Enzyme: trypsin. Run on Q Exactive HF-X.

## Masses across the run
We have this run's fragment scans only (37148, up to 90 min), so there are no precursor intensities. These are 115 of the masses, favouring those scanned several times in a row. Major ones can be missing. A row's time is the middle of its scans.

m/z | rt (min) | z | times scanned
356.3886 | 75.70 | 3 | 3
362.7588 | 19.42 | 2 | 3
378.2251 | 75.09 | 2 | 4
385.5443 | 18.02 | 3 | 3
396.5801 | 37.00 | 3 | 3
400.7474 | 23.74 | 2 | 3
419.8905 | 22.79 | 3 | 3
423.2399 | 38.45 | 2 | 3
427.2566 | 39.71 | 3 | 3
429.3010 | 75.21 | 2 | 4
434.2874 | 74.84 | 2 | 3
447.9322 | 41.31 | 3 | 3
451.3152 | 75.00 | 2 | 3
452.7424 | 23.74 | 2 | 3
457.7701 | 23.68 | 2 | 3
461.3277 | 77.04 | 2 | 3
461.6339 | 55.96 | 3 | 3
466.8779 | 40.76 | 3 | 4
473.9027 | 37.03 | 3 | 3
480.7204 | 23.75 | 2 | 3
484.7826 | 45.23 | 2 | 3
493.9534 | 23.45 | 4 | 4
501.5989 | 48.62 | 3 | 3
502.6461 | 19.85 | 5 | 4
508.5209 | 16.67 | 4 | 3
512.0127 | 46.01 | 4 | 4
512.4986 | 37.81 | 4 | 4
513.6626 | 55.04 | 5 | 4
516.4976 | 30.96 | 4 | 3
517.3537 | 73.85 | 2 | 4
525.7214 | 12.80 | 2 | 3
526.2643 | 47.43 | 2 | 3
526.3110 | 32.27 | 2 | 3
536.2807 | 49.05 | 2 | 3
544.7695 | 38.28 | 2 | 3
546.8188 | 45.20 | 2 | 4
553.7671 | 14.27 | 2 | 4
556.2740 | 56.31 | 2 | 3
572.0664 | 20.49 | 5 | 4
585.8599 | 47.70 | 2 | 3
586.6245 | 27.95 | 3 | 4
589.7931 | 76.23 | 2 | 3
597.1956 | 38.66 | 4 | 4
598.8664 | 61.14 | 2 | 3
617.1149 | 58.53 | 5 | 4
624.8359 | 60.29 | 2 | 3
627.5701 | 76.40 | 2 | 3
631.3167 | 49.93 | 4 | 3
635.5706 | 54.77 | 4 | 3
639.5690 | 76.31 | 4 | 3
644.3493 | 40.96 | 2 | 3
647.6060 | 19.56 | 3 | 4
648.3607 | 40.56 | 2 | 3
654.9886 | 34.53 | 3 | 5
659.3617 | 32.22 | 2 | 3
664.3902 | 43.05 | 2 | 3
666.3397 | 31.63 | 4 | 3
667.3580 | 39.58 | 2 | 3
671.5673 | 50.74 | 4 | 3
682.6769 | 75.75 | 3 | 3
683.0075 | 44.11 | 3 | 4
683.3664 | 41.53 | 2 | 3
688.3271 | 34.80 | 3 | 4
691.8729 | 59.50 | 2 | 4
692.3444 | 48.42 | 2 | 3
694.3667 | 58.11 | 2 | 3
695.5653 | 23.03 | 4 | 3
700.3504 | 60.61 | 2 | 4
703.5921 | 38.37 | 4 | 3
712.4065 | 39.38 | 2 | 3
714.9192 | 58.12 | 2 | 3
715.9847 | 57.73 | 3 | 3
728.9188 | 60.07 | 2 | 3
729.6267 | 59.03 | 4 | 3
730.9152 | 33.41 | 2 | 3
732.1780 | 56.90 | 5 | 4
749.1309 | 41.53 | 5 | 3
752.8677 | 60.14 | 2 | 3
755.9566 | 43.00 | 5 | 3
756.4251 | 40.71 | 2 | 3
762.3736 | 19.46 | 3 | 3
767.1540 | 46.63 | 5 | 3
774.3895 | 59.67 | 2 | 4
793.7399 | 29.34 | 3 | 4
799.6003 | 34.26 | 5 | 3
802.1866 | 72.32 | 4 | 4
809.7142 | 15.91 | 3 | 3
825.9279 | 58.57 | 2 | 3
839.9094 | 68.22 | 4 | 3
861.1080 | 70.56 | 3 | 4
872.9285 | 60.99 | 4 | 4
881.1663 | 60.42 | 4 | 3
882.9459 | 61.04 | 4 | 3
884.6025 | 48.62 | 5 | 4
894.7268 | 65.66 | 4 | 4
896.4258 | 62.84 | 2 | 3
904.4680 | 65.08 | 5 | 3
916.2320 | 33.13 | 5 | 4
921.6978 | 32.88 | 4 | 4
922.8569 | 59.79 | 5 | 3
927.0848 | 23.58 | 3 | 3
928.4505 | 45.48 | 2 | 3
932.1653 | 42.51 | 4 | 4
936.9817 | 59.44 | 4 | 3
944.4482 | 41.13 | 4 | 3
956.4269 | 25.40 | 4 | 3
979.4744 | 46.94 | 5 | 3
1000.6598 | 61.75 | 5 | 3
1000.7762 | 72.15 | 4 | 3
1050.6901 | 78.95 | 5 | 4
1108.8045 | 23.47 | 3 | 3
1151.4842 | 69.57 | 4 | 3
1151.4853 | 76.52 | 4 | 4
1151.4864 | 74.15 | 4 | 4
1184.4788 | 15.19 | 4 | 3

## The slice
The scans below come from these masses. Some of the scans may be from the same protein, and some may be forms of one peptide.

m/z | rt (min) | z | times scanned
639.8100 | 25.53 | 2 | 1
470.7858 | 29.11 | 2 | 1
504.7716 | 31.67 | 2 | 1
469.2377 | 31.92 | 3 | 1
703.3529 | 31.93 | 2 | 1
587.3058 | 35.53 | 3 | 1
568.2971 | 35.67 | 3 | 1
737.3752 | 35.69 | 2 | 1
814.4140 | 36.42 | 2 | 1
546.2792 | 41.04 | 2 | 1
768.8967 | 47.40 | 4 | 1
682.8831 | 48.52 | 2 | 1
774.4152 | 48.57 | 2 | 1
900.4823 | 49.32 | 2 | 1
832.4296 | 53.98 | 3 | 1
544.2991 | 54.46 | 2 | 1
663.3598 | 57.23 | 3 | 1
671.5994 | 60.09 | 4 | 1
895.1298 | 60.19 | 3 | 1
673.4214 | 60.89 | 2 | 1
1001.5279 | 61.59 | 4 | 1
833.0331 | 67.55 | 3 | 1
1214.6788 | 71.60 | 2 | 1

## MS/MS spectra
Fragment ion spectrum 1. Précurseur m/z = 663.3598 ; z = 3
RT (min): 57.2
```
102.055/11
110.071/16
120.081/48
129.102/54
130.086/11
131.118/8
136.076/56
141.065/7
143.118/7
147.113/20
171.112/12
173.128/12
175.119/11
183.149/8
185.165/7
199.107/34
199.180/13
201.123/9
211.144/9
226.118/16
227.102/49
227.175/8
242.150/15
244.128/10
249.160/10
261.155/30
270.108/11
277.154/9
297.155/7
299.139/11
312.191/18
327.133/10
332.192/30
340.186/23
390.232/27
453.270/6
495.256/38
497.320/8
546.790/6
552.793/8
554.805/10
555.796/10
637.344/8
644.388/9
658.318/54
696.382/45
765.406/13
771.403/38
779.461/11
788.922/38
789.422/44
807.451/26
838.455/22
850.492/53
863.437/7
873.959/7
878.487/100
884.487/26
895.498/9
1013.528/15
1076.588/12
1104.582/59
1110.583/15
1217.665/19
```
Assignment: none found

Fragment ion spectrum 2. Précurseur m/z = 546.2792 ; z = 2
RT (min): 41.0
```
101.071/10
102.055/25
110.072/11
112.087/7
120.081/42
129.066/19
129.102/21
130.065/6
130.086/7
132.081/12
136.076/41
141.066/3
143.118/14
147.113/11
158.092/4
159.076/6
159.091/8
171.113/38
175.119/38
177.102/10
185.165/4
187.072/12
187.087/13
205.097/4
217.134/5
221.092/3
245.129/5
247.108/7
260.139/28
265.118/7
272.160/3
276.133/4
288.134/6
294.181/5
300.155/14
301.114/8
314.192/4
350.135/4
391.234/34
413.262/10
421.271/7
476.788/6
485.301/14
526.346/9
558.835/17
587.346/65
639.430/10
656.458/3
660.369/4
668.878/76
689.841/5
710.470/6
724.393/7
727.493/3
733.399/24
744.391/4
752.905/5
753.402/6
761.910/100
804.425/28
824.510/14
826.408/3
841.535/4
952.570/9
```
Assignment: TWGENIPFK (very strong, 99%)
Marked peaks: E immonium = 102.06, F immonium = 120.08, y1-18 = 129.10, y1-17 = 130.09, y1 = 147.11, W immonium = 159.09, a2 = 260.14, b2 = 288.13, y2 = 294.18, y3 = 391.23, y7 = 804.43

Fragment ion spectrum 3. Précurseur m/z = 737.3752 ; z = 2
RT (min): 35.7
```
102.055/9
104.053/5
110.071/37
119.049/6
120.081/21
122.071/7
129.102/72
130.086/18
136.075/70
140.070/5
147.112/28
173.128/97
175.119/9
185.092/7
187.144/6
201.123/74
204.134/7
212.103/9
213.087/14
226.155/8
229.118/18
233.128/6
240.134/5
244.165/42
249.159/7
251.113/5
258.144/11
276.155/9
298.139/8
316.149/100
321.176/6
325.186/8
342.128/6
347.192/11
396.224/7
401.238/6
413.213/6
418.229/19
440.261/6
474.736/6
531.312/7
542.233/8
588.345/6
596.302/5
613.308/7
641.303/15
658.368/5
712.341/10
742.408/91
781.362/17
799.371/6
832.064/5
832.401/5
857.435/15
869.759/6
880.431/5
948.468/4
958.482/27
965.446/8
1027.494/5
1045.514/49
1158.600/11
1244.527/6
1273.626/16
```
Assignment: SLDLSTDPNLAAEK (very strong, 99%)
Marked peaks: E immonium = 102.06, y1-18 = 129.10, y1-17 = 130.09, y1 = 147.11, a2 = 173.13, internal DP-28 = 185.09, b2 = 201.12, internal PN = 212.10, internal DP = 213.09, internal LD = 229.12, y2-18 = 258.14, y2 = 276.16, b3-18 = 298.14, b3 = 316.15, internal PNL = 325.19, y3 = 347.19, internal PNLA = 396.22, y4 = 418.23, y5 = 531.31, internal PNLAAE = 596.30, y7 = 742.41, y8 = 857.44, y9 = 958.48, y10-18 = 1027.49, y10 = 1045.51, y11 = 1158.60, y12 = 1273.63

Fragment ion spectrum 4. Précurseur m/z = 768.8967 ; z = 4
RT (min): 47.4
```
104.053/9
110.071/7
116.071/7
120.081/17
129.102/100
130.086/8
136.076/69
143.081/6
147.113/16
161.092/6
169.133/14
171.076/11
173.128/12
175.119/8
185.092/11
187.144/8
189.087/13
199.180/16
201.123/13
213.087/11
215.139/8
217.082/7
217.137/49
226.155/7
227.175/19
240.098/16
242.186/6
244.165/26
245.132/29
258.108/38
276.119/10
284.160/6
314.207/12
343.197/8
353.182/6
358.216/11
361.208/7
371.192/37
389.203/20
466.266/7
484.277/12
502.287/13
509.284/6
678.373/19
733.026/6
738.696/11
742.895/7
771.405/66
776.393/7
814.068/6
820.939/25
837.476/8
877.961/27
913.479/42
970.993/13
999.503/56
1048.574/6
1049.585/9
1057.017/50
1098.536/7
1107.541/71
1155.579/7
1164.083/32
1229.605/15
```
Assignment: STSIIIMLTDGDANVGESRPEKIQENVR (very strong, 99%)
Marked peaks: M immonium = 104.05, a2 = 161.09, b2-18 = 171.08, internal SI-28 = 173.13, y1 = 175.12, internal LT-28 = 187.14, b2 = 189.09, internal II-28 = 199.18, internal SI = 201.12, internal LT = 215.14, internal TD = 217.08, internal IM-28 = 217.14, internal II = 227.18, internal KI = 242.19, internal IM = 245.13, b3-18 = 258.11, b3 = 276.12, internal SII = 314.21, internal IIM = 358.22, a4 = 361.21, b4-18 = 371.19, b4 = 389.20, b5-18 = 484.28, b5 = 502.29, y11^2 = 678.37, y20^3 = 738.70, y12^2 = 742.90, y13^2 = 771.41, y21^3 = 776.39, y14^2 = 820.94, y15^2 = 877.96, y16^2 = 913.48, y17^2 = 970.99, y18^2 = 999.50, y19^2 = 1057.02, y20-18^2 = 1098.54, y20^2 = 1107.54, y21-17^2 = 1155.58, y21^2 = 1164.08, y22^2 = 1229.61

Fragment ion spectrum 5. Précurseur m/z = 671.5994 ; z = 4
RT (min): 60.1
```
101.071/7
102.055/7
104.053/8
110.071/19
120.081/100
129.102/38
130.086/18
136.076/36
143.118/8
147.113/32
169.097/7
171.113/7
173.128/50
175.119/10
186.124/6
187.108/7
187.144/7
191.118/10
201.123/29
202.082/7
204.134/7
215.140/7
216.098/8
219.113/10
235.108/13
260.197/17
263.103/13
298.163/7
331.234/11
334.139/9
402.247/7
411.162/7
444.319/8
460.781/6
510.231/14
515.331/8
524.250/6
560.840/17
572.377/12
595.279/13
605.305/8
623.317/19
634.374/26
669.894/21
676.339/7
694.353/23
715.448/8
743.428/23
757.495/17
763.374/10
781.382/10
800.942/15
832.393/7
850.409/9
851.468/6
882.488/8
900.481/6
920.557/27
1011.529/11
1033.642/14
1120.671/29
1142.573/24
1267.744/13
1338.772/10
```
Assignment: VDGHTLASSNTDFAFSLYK[Carbamidomethyl]QLALK (strong, 90%)
Marked peaks: Q immonium = 101.07, H immonium = 110.07, F immonium = 120.08, y1-18 = 129.10, y1-17 = 130.09, Y immonium = 136.08, y1 = 147.11, internal SL-28 = 173.13, a2 = 187.11, internal TL-28 = 187.14, internal FA-28 = 191.12, internal SL = 201.12, internal SN = 202.08, internal TL = 215.14, internal NT = 216.10, internal FA = 219.11, internal FS = 235.11, y2 = 260.20, internal DF = 263.10, y3 = 331.23, internal DFA = 334.14, internal DGHT = 411.16, y4 = 444.32, y7^2 = 460.78, b5 = 510.23, y9^2 = 560.84, y5 = 572.38, b6-18 = 605.31, b6 = 623.32, y10^2 = 634.37, y11^2 = 669.89, b7-18 = 676.34, b7 = 694.35, y12^2 = 743.43, y6 = 757.50, b8-18 = 763.37, b8 = 781.38, y13^2 = 800.94, b9-18 = 850.41, y14^2 = 851.47, y7 = 920.56, y8 = 1033.64, y9 = 1120.67, y10 = 1267.74, y11 = 1338.77

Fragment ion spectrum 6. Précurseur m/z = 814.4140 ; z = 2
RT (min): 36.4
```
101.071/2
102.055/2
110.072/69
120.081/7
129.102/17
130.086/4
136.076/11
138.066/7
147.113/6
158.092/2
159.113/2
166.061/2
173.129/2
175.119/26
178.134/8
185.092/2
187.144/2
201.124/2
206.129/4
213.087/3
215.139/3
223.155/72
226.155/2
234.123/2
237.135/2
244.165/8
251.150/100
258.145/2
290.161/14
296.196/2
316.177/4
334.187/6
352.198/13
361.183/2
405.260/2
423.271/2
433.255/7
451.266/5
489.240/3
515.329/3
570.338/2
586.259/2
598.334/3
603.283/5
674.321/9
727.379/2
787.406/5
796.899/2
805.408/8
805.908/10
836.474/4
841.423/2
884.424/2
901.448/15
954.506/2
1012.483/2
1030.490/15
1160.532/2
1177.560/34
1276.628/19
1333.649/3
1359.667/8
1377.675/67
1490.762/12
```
Assignment: HLTVFENLANQADR (very strong, 99%)
Marked peaks: Q immonium = 101.07, E immonium = 102.06, H immonium = 110.07, F immonium = 120.08, y1-17 = 158.09, internal TV-28 = 173.13, y1 = 175.12, internal LT-28 = 187.14, internal TV = 201.12, internal LT = 215.14, a2 = 223.16, b2 = 251.15, b3-18 = 334.19, b3 = 352.20, y3 = 361.18, a4 = 423.27, b4-18 = 433.26, b4 = 451.27, y4 = 489.24, a5 = 570.34, y5-17 = 586.26, b5 = 598.33, y5 = 603.28, y6 = 674.32, b6 = 727.38, y7 = 787.41, prec-18^2 = 805.41, prec-18^2+i = 805.91, b7 = 841.42, y8-17 = 884.42, y8 = 901.45, b8 = 954.51, y9-18 = 1012.48, y9 = 1030.49, y10-17 = 1160.53, y10 = 1177.56, y11 = 1276.63, y12-18 = 1359.67, y12 = 1377.68, y13 = 1490.76

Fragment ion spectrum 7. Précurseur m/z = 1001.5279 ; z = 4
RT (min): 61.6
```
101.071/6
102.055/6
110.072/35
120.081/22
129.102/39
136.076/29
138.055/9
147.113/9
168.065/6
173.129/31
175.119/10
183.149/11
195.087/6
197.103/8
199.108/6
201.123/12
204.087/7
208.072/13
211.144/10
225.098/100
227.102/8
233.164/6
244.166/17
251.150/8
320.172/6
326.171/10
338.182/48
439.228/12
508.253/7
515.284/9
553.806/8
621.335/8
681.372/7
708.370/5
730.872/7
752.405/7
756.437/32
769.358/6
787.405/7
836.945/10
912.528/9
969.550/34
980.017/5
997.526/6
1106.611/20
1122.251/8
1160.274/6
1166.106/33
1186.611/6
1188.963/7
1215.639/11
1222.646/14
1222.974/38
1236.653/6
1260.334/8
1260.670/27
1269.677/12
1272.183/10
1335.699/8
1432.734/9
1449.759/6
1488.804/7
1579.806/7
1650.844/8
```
Assignment: SHLTSISVFVDHHLVPSFHLVAFYYHGGVPVANSLR (strong, 90%)
Marked peaks: H immonium = 110.07, F immonium = 120.08, Y immonium = 136.08, internal SI-28 = 173.13, y1 = 175.12, internal HG = 195.09, a2 = 197.10, internal SI = 201.12, b2 = 225.10, internal HL = 251.15, b3 = 338.18, b4 = 439.23, b5-18 = 508.25, y11^2 = 553.81, b6-18 = 621.34, internal PSFHLV = 681.37, b7-18 = 708.37, b13^2 = 730.87, y7 = 756.44, b14^2 = 787.41, b15^2 = 836.95, y9 = 912.53, y10 = 969.55, y11 = 1106.61, y30^3 = 1122.25, y21^2 = 1166.11, b11 = 1186.61, y32^3 = 1188.96, y22^2 = 1215.64, y33^3 = 1222.65, y33^3+i = 1222.97, y34^3 = 1260.33, y34^3+i = 1260.67, y12 = 1269.68, y23^2 = 1272.18, y13 = 1432.73, y14 = 1579.81, y15 = 1650.84

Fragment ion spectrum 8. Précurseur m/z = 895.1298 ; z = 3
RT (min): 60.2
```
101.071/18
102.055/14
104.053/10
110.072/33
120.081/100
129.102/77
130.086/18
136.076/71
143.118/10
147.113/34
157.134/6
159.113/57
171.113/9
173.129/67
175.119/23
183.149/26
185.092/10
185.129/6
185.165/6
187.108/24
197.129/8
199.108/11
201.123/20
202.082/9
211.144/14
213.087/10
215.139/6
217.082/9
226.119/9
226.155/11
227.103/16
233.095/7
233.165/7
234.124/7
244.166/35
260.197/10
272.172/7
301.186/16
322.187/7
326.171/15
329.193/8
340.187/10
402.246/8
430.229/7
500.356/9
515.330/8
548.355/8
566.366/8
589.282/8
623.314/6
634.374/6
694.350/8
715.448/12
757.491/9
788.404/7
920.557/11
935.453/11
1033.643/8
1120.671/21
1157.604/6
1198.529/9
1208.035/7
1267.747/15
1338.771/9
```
Assignment: VDGHTLASSNTDFAFSLYK[Carbamidomethyl]QLALK (very weak, 35%); else other (moderate, 65%)
Marked peaks: Q immonium = 101.07, H immonium = 110.07, F immonium = 120.08, y1-18 = 129.10, y1-17 = 130.09, Y immonium = 136.08, y1 = 147.11, a2 = 187.11, y2 = 260.20, b6 = 623.31, y10^2 = 634.37, b7 = 694.35, y6 = 757.49, y7 = 920.56, y8 = 1033.64, y9 = 1120.67, b12 = 1198.53, y10 = 1267.75, y11 = 1338.77

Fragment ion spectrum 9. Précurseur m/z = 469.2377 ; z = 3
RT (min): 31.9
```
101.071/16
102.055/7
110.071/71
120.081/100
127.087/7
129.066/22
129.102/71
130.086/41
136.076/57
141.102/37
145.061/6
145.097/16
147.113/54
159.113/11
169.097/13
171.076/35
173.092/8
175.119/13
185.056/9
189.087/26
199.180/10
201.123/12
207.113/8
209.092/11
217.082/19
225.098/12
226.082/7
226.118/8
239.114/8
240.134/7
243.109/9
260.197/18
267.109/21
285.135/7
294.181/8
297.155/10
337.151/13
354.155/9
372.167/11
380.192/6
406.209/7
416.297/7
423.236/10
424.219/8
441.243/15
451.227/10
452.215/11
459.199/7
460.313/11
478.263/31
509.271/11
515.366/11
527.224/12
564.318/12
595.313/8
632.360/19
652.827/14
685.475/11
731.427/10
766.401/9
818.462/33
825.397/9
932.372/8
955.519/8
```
Assignment: TDSFHSVGDSLLK (very strong, 99%)
Marked peaks: H immonium = 110.07, F immonium = 120.08, y1-18 = 129.10, y1-17 = 130.09, y1 = 147.11, a2 = 189.09, internal SL = 201.12, b2 = 217.08, internal HS = 225.10, y2 = 260.20, internal FH = 285.14, internal SFH-18 = 354.16, internal SFH = 372.17, internal SFHS = 459.20, y4 = 460.31, y9^2 = 478.26, y11^2 = 595.31, y6 = 632.36, y12^2 = 652.83, y7 = 731.43, y8 = 818.46, y9 = 955.52

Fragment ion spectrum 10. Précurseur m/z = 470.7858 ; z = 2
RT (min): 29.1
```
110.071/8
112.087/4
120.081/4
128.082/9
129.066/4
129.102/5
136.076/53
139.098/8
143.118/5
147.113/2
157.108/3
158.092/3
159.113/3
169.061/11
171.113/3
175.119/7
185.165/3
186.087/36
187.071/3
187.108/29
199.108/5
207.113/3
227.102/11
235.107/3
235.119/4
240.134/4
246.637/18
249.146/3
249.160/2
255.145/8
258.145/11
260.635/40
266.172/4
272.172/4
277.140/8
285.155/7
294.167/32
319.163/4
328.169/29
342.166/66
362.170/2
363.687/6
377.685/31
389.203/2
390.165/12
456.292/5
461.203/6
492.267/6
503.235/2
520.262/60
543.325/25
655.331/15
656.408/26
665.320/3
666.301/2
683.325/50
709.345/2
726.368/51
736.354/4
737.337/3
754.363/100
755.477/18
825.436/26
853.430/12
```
Assignment: GQVLSALPR (strong, 90%)
Marked peaks: R-17 immonium = 112.09, y1-18 = 157.11, a2 = 158.09, b2-17 = 169.06, y1 = 175.12, b2 = 186.09, y2-17 = 255.15, y2 = 272.17, b3 = 285.16, y4 = 456.29, y5 = 543.33, y6 = 656.41, y7 = 755.48

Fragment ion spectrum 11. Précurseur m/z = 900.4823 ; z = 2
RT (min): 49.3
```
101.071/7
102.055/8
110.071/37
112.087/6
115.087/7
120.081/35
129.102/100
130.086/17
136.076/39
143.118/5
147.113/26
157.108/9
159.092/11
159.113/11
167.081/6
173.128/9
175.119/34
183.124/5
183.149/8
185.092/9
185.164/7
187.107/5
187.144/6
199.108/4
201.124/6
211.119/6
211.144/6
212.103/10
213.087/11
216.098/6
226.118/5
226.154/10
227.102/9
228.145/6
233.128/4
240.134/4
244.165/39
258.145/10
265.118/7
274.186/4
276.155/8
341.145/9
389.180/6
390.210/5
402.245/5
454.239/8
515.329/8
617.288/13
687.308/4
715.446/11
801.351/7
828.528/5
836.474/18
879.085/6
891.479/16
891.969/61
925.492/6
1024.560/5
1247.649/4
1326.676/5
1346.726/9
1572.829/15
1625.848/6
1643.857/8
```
Assignment: RAPEVQLMVQSSWLR (very strong, 99%)
Marked peaks: Q immonium = 101.07, E immonium = 102.06, R-17 immonium = 112.09, y1-18 = 157.11, W immonium = 159.09, y1 = 175.12, b2-17 = 211.12, b2 = 228.15, b4 = 454.24, prec-18^2 = 891.48, prec-17^2 = 891.97, b8 = 925.49, b9 = 1024.56, y10 = 1247.65, b12 = 1326.68, y11 = 1346.73, y13 = 1572.83, b14 = 1625.85, y14 = 1643.86

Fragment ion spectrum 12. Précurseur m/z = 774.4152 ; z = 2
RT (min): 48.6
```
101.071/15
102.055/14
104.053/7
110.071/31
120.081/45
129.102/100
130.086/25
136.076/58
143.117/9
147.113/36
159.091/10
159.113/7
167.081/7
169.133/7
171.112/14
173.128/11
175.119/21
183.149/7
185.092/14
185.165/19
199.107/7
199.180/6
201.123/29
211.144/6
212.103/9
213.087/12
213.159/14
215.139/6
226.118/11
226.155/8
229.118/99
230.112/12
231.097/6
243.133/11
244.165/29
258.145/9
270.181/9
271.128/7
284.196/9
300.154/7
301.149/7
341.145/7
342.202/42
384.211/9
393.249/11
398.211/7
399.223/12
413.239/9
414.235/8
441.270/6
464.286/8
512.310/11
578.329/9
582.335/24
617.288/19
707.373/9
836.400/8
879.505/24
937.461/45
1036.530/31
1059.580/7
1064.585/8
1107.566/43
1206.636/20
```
Assignment: VEIVAVTEENAFVK (strong, 90%)
Marked peaks: E immonium = 102.06, F immonium = 120.08, y1-18 = 129.10, y1-17 = 130.09, internal VA-28 = 143.12, y1 = 147.11, internal VA = 171.11, internal IV-28 = 185.17, a2 = 201.12, internal TE-18 = 213.09, internal IV = 213.16, internal EI-28 = 215.14, b2 = 229.12, internal TE = 231.10, internal EI = 243.13, internal VAV = 270.18, internal IVA = 284.20, b3 = 342.20, y3 = 393.25, internal EIVA = 413.24, b4 = 441.27, y4 = 464.29, b5 = 512.31, y5 = 578.33, y6 = 707.37, y8 = 937.46, y9 = 1036.53, y10 = 1107.57, y11 = 1206.64

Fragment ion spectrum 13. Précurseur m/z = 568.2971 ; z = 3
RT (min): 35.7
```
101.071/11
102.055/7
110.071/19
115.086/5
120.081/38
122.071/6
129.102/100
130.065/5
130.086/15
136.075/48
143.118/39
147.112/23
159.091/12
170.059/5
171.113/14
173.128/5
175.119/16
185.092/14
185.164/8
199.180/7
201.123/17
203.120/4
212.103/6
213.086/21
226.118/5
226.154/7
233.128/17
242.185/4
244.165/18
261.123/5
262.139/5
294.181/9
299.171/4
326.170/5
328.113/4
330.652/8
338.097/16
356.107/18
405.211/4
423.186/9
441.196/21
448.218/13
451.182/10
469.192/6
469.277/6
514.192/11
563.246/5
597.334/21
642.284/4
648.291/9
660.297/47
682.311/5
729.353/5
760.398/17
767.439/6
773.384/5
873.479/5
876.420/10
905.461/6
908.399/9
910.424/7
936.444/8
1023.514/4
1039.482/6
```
Assignment: AVPKGSVQYLPDWDK (very strong, 99%)
Marked peaks: Q immonium = 101.07, y1-18 = 129.10, y1-17 = 130.09, Y immonium = 136.08, a2 = 143.12, y1 = 147.11, W immonium = 159.09, b2 = 171.11, y2 = 262.14, internal LPD = 326.17, y5^2 = 330.65, internal QYL = 405.21, y3 = 448.22, internal PKGSV = 469.28, internal PDWD = 514.19, y4 = 563.25, internal PKGSVQ = 597.33, y5-18 = 642.28, y5 = 660.30, b8 = 767.44, y6 = 773.38, y7 = 936.44

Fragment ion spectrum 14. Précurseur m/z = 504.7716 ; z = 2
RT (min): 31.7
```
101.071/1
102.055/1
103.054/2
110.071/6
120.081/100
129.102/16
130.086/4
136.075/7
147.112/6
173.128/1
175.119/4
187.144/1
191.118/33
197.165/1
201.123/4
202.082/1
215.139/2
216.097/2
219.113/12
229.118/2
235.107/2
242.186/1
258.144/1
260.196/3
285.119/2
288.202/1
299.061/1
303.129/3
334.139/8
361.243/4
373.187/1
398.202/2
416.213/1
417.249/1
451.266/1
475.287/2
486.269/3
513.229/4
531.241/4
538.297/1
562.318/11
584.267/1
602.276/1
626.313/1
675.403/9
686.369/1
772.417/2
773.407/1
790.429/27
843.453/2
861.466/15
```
Assignment: FADLSNTLK (very strong, 99%)
Marked peaks: F immonium = 120.08, y1-18 = 129.10, y1-17 = 130.09, y1 = 147.11, internal LS-28 = 173.13, internal TL-28 = 187.14, a2 = 191.12, internal LS = 201.12, internal SN = 202.08, internal TL = 215.14, internal NT = 216.10, b2 = 219.11, internal DL = 229.12, y2-18 = 242.19, y2 = 260.20, internal SNT-18 = 285.12, internal SNT = 303.13, b3 = 334.14, y3 = 361.24, internal LSNT = 416.21, y4 = 475.29, y5 = 562.32, y6 = 675.40, y7-18 = 772.42, y7-17 = 773.41, y7 = 790.43, y8-18 = 843.45, y8 = 861.47

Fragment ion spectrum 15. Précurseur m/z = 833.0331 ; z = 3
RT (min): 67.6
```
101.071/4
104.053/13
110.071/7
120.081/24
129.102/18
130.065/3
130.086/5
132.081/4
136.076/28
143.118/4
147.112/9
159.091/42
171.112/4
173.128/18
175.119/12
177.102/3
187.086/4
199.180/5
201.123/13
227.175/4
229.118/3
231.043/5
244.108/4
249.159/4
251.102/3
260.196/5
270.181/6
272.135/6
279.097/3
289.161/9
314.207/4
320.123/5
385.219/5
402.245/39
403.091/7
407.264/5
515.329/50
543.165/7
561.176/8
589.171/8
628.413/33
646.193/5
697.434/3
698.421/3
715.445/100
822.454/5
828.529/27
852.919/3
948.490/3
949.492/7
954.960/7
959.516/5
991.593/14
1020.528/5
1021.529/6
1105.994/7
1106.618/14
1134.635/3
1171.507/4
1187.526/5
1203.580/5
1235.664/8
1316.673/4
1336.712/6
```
Assignment: C[Pyro-carbamidomethyl]SDGWGFDATTLDEHGNMLFLK (moderate, 75%); else other (very weak, 25%)
Marked peaks: M immonium = 104.05, H immonium = 110.07, F immonium = 120.08, y1-18 = 129.10, y1-17 = 130.09, y1 = 147.11, W immonium = 159.09, b2 = 231.04, y2 = 260.20, internal GFD = 320.12, b4 = 403.09, y3 = 407.26, a5 = 561.18, b5 = 589.17, b6 = 646.19, y7 = 822.45, y15^2 = 852.92, y17^2 = 954.96, y8 = 959.52, y10 = 1203.58, y11 = 1316.67

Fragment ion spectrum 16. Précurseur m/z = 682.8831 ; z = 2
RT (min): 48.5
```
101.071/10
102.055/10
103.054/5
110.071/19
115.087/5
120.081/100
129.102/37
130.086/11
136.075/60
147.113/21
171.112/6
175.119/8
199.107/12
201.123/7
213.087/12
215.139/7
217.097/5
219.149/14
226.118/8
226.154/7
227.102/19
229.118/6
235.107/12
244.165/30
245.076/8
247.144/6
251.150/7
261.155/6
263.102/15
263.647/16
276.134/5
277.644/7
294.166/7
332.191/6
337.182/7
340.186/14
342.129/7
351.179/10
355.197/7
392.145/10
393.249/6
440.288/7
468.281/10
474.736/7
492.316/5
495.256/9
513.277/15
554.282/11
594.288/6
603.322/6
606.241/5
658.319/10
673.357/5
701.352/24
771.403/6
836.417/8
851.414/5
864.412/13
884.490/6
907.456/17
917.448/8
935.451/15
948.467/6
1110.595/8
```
Assignment: VFQQQLEVFVK (strong, 90%)
Marked peaks: Q immonium = 101.07, E immonium = 102.06, F immonium = 120.08, y1-18 = 129.10, y1-17 = 130.09, y1 = 147.11, a2 = 219.15, b2 = 247.14, y3 = 393.25, y4 = 492.32
Another precursor seems to contribute: RHPYFYAPELLYYANK [z=3] - y2 = 261.16, b2 = 294.17, y3 = 332.19, y4 = 495.26, b4 = 554.28, y5 = 658.32, b5 = 701.35, y6 = 771.40, b6 = 864.41, y7 = 884.49, b7 = 935.45

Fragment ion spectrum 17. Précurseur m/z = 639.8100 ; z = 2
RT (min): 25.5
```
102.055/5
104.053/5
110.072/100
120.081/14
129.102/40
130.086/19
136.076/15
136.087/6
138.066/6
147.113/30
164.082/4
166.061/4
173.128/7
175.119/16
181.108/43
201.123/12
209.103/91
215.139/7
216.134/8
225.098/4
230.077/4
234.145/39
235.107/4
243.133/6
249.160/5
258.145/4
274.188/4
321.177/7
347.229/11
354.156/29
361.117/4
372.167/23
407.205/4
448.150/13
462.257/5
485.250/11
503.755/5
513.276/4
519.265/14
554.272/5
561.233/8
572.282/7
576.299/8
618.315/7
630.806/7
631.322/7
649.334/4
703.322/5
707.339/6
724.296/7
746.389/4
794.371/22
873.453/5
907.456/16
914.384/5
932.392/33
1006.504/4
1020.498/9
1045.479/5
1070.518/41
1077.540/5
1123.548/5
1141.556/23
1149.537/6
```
Assignment: HAYLSMNDISK (very strong, 99%)
Marked peaks: M immonium = 104.05, H immonium = 110.07, y1-18 = 129.10, y1-17 = 130.09, Y immonium = 136.08, y1 = 147.11, internal LS-28 = 173.13, a2 = 181.11, internal LS = 201.12, b2 = 209.10, y2-18 = 216.13, internal ND = 230.08, y2 = 234.15, internal AY = 235.11, y3 = 347.23, b3-18 = 354.16, internal MND = 361.12, b3 = 372.17, internal SMND = 448.15, y4 = 462.26, b4 = 485.25, b5-18 = 554.27, b5 = 572.28, y5 = 576.30, prec-18^2 = 630.81, b6 = 703.32, y6 = 707.34, y7 = 794.37, y8 = 907.46, b8-18 = 914.38, b8 = 932.39, b9 = 1045.48, y9 = 1070.52, y10-18 = 1123.55, y10 = 1141.56

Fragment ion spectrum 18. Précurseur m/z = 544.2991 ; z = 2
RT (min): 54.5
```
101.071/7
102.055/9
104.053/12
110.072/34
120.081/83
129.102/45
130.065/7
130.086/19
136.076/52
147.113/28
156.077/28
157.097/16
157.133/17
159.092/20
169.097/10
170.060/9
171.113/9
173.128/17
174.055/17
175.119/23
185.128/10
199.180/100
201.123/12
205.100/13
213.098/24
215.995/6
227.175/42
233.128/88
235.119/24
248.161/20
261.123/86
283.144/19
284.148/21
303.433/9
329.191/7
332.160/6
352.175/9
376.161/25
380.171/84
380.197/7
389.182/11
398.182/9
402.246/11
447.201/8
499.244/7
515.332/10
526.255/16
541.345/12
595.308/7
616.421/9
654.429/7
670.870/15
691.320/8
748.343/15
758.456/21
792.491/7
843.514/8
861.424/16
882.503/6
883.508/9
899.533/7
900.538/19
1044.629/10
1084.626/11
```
Assignment: LIIGFPAYGH (very strong, 99%)
Marked peaks: H immonium = 110.07, F immonium = 120.08, Y immonium = 136.08, y1 = 156.08, a2 = 199.18, y2 = 213.10, b2 = 227.18, internal PAY = 332.16, y3 = 376.16, internal PAYG = 389.18, y4 = 447.20, y6 = 691.32, y7 = 748.34, y8 = 861.42

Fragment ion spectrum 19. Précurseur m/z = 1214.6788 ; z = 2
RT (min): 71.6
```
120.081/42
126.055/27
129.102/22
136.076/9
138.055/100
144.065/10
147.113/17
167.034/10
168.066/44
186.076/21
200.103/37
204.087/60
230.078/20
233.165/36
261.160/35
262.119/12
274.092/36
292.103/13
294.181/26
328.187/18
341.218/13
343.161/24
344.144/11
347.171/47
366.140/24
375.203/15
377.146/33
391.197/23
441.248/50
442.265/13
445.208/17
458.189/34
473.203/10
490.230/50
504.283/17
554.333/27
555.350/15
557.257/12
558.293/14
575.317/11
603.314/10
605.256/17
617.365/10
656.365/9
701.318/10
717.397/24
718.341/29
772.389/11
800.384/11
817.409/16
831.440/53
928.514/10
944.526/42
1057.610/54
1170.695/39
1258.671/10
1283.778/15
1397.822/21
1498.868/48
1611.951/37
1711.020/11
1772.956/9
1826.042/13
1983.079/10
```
Assignment: LFNDLDVLTNLILLNYIFFK (very strong, 99%)
Marked peaks: F immonium = 120.08, y1-18 = 129.10, Y immonium = 136.08, y1 = 147.11, internal ND = 230.08, a2 = 233.17, b2 = 261.16, internal FN = 262.12, y2 = 294.18, internal LDV = 328.19, internal NLI = 341.22, internal NDL = 343.16, internal DLD = 344.14, b3 = 375.20, internal FND = 377.15, internal LNY = 391.20, y3 = 441.25, internal LTNL = 442.27, internal NDLD = 458.19, b4-17 = 473.20, b4 = 490.23, internal LLNY = 504.28, y4 = 554.33, a5 = 575.32, b5 = 603.31, b6-17 = 701.32, y5 = 717.40, b6 = 718.34, b7-17 = 800.38, b7 = 817.41, y6 = 831.44, y7 = 944.53, y8 = 1057.61, y9 = 1170.70, b11 = 1258.67, y10 = 1283.78, y11 = 1397.82, y12 = 1498.87, y13 = 1611.95, y14 = 1711.02, y15 = 1826.04

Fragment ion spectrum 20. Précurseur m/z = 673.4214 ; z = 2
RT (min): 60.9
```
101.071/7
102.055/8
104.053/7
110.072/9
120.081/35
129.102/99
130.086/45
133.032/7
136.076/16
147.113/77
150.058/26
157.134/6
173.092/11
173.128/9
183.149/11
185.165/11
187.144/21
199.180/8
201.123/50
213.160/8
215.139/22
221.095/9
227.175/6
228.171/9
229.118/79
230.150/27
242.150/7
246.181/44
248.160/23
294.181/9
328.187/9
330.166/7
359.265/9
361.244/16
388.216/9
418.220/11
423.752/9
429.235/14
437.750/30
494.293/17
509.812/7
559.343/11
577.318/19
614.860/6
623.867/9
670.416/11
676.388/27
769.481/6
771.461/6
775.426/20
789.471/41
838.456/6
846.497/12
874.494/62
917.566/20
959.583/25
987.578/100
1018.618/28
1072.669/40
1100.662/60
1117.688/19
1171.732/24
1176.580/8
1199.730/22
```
Assignment: FNRPFLVLIVK (very strong, 99%)
Marked peaks: F immonium = 120.08, y1-18 = 129.10, y1-17 = 130.09, y1 = 147.11, y2-18 = 228.17, y2 = 246.18, y3 = 359.27, b6^2 = 388.22, b3 = 418.22, b7-17^2 = 429.24, b7^2 = 437.75, b8^2 = 494.29, b6 = 775.43, a7 = 846.50, b7 = 874.49, a8 = 959.58, b8 = 987.58, a9 = 1072.67, b9 = 1100.66, a10 = 1171.73, b10 = 1199.73

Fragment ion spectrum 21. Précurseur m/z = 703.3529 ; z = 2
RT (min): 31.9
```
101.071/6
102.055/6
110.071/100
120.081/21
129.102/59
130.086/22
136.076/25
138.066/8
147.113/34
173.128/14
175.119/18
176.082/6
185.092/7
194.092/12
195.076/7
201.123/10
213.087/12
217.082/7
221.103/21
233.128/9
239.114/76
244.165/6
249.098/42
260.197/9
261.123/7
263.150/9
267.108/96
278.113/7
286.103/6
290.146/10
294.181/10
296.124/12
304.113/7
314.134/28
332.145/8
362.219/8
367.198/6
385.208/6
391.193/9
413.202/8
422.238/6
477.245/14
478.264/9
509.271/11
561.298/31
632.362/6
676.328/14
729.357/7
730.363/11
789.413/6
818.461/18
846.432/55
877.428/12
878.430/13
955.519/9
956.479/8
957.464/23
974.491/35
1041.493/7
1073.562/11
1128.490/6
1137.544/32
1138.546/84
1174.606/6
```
Same neutral mass as scan 9, in a different charge state and at about the same time. The peaks in common include scan 9's b2, y1, y2, y6, y8, y9 and y9^2.
Assignment: TDSFHSVGDSLLK (strong, 95%)
Marked peaks: H immonium = 110.07, F immonium = 120.08, y1-18 = 129.10, y1-17 = 130.09, y1 = 147.11, b2 = 217.08, y2 = 260.20, b3-18 = 286.10, b3 = 304.11, y9^2 = 478.26, y6 = 632.36, y8 = 818.46, y9 = 955.52, b11-18 = 1128.49
Another precursor seems to contribute: ETTVQGLDGLSER [z=2] - y1 = 175.12, b3 = 332.15, y3 = 391.19, y5 = 561.30, y6 = 676.33, y7 = 789.41, y8 = 846.43, y9 = 974.49, y10 = 1073.56, y11 = 1174.61

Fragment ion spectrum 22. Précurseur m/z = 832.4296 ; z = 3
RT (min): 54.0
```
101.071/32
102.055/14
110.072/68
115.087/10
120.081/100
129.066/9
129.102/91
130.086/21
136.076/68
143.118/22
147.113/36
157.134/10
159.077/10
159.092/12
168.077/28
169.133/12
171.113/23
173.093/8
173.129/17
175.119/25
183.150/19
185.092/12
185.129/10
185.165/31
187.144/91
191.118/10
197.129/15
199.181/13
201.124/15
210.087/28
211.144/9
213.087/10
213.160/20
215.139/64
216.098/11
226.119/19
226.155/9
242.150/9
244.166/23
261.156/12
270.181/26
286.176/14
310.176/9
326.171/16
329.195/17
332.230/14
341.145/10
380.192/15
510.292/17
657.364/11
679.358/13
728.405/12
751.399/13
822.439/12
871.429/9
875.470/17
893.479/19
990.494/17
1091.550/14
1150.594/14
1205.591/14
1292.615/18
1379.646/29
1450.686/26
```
Assignment: IEHLWPQGPSTVDAAFLWDK[Carbamidomethyl]K (weak, 40%); else other (weak, 60%)
Marked peaks: Q immonium = 101.07, E immonium = 102.06, H immonium = 110.07, F immonium = 120.08, y1-18 = 129.10, y1-17 = 130.09, y1 = 147.11, W immonium = 159.09, a2 = 215.14, y2 = 332.23, b3 = 380.19, b5 = 679.36, y5-18 = 728.41, y6-18 = 875.47, y9 = 1150.59

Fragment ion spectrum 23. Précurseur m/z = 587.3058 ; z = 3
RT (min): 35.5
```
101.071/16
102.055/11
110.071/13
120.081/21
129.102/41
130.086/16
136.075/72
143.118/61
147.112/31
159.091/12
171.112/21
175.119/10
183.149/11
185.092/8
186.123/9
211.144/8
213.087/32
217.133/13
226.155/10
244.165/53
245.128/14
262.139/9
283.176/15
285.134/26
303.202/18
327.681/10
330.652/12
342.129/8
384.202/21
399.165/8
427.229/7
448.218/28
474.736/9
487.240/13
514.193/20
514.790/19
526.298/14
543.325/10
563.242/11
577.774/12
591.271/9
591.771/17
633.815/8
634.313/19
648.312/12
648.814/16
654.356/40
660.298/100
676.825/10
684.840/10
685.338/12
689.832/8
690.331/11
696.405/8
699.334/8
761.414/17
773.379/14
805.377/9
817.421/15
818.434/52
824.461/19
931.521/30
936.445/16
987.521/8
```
Relative to scan 13, this peptide measures about 57.03 Da heavier. Shared peaks include that scan's y1, y2, y3, y4, y5, y5^2, y6 and y7. Moved by the same mass: scan 13's b8 to 824.46.
Assignment: AVPK[Carbamidomethyl]GSVQYLPDWDK (moderate, 70%); else other (very weak, 30%)
Marked peaks: Q immonium = 101.07, y1-18 = 129.10, y1-17 = 130.09, Y immonium = 136.08, a2 = 143.12, y1 = 147.11, W immonium = 159.09, b2 = 171.11, y2 = 262.14, y5^2 = 330.65, internal PDW = 399.17, internal PK[Carbamidomethyl]GS = 427.23, y3 = 448.22, internal PDWD = 514.19, internal PK[Carbamidomethyl]GSV = 526.30, y4 = 563.24, internal PK[Carbamidomethyl]GSVQ = 654.36, y5 = 660.30, b7 = 696.41, y6 = 773.38, b8 = 824.46, y7 = 936.45, b9 = 987.52

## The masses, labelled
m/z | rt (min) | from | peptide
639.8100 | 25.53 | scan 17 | HAYLSMNDISK
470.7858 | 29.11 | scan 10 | GQVLSALPR
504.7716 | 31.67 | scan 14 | FADLSNTLK
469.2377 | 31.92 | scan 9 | TDSFHSVGDSLLK
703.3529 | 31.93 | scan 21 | TDSFHSVGDSLLK
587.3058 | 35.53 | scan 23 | AVPK[Carbamidomethyl]GSVQYLPDWDK (uncertain)
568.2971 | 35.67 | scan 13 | AVPKGSVQYLPDWDK
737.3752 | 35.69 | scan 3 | SLDLSTDPNLAAEK
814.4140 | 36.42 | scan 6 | HLTVFENLANQADR
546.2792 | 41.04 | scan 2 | TWGENIPFK
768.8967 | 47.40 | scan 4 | STSIIIMLTDGDANVGESRPEKIQENVR
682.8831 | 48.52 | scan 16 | VFQQQLEVFVK
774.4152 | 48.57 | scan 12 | VEIVAVTEENAFVK
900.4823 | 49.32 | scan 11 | RAPEVQLMVQSSWLR
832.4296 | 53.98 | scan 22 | IEHLWPQGPSTVDAAFLWDK[Carbamidomethyl]K (only a guess)
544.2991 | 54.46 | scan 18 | LIIGFPAYGH
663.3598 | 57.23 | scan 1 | unassigned
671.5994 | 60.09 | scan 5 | VDGHTLASSNTDFAFSLYK[Carbamidomethyl]QLALK
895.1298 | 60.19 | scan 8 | VDGHTLASSNTDFAFSLYK[Carbamidomethyl]QLALK (only a guess)
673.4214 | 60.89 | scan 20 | FNRPFLVLIVK
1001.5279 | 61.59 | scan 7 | SHLTSISVFVDHHLVPSFHLVAFYYHGGVPVANSLR
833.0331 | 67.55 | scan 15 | C[Pyro-carbamidomethyl]SDGWGFDATTLDEHGNMLFLK (uncertain)
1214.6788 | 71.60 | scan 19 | LFNDLDVLTNLILLNYIFFK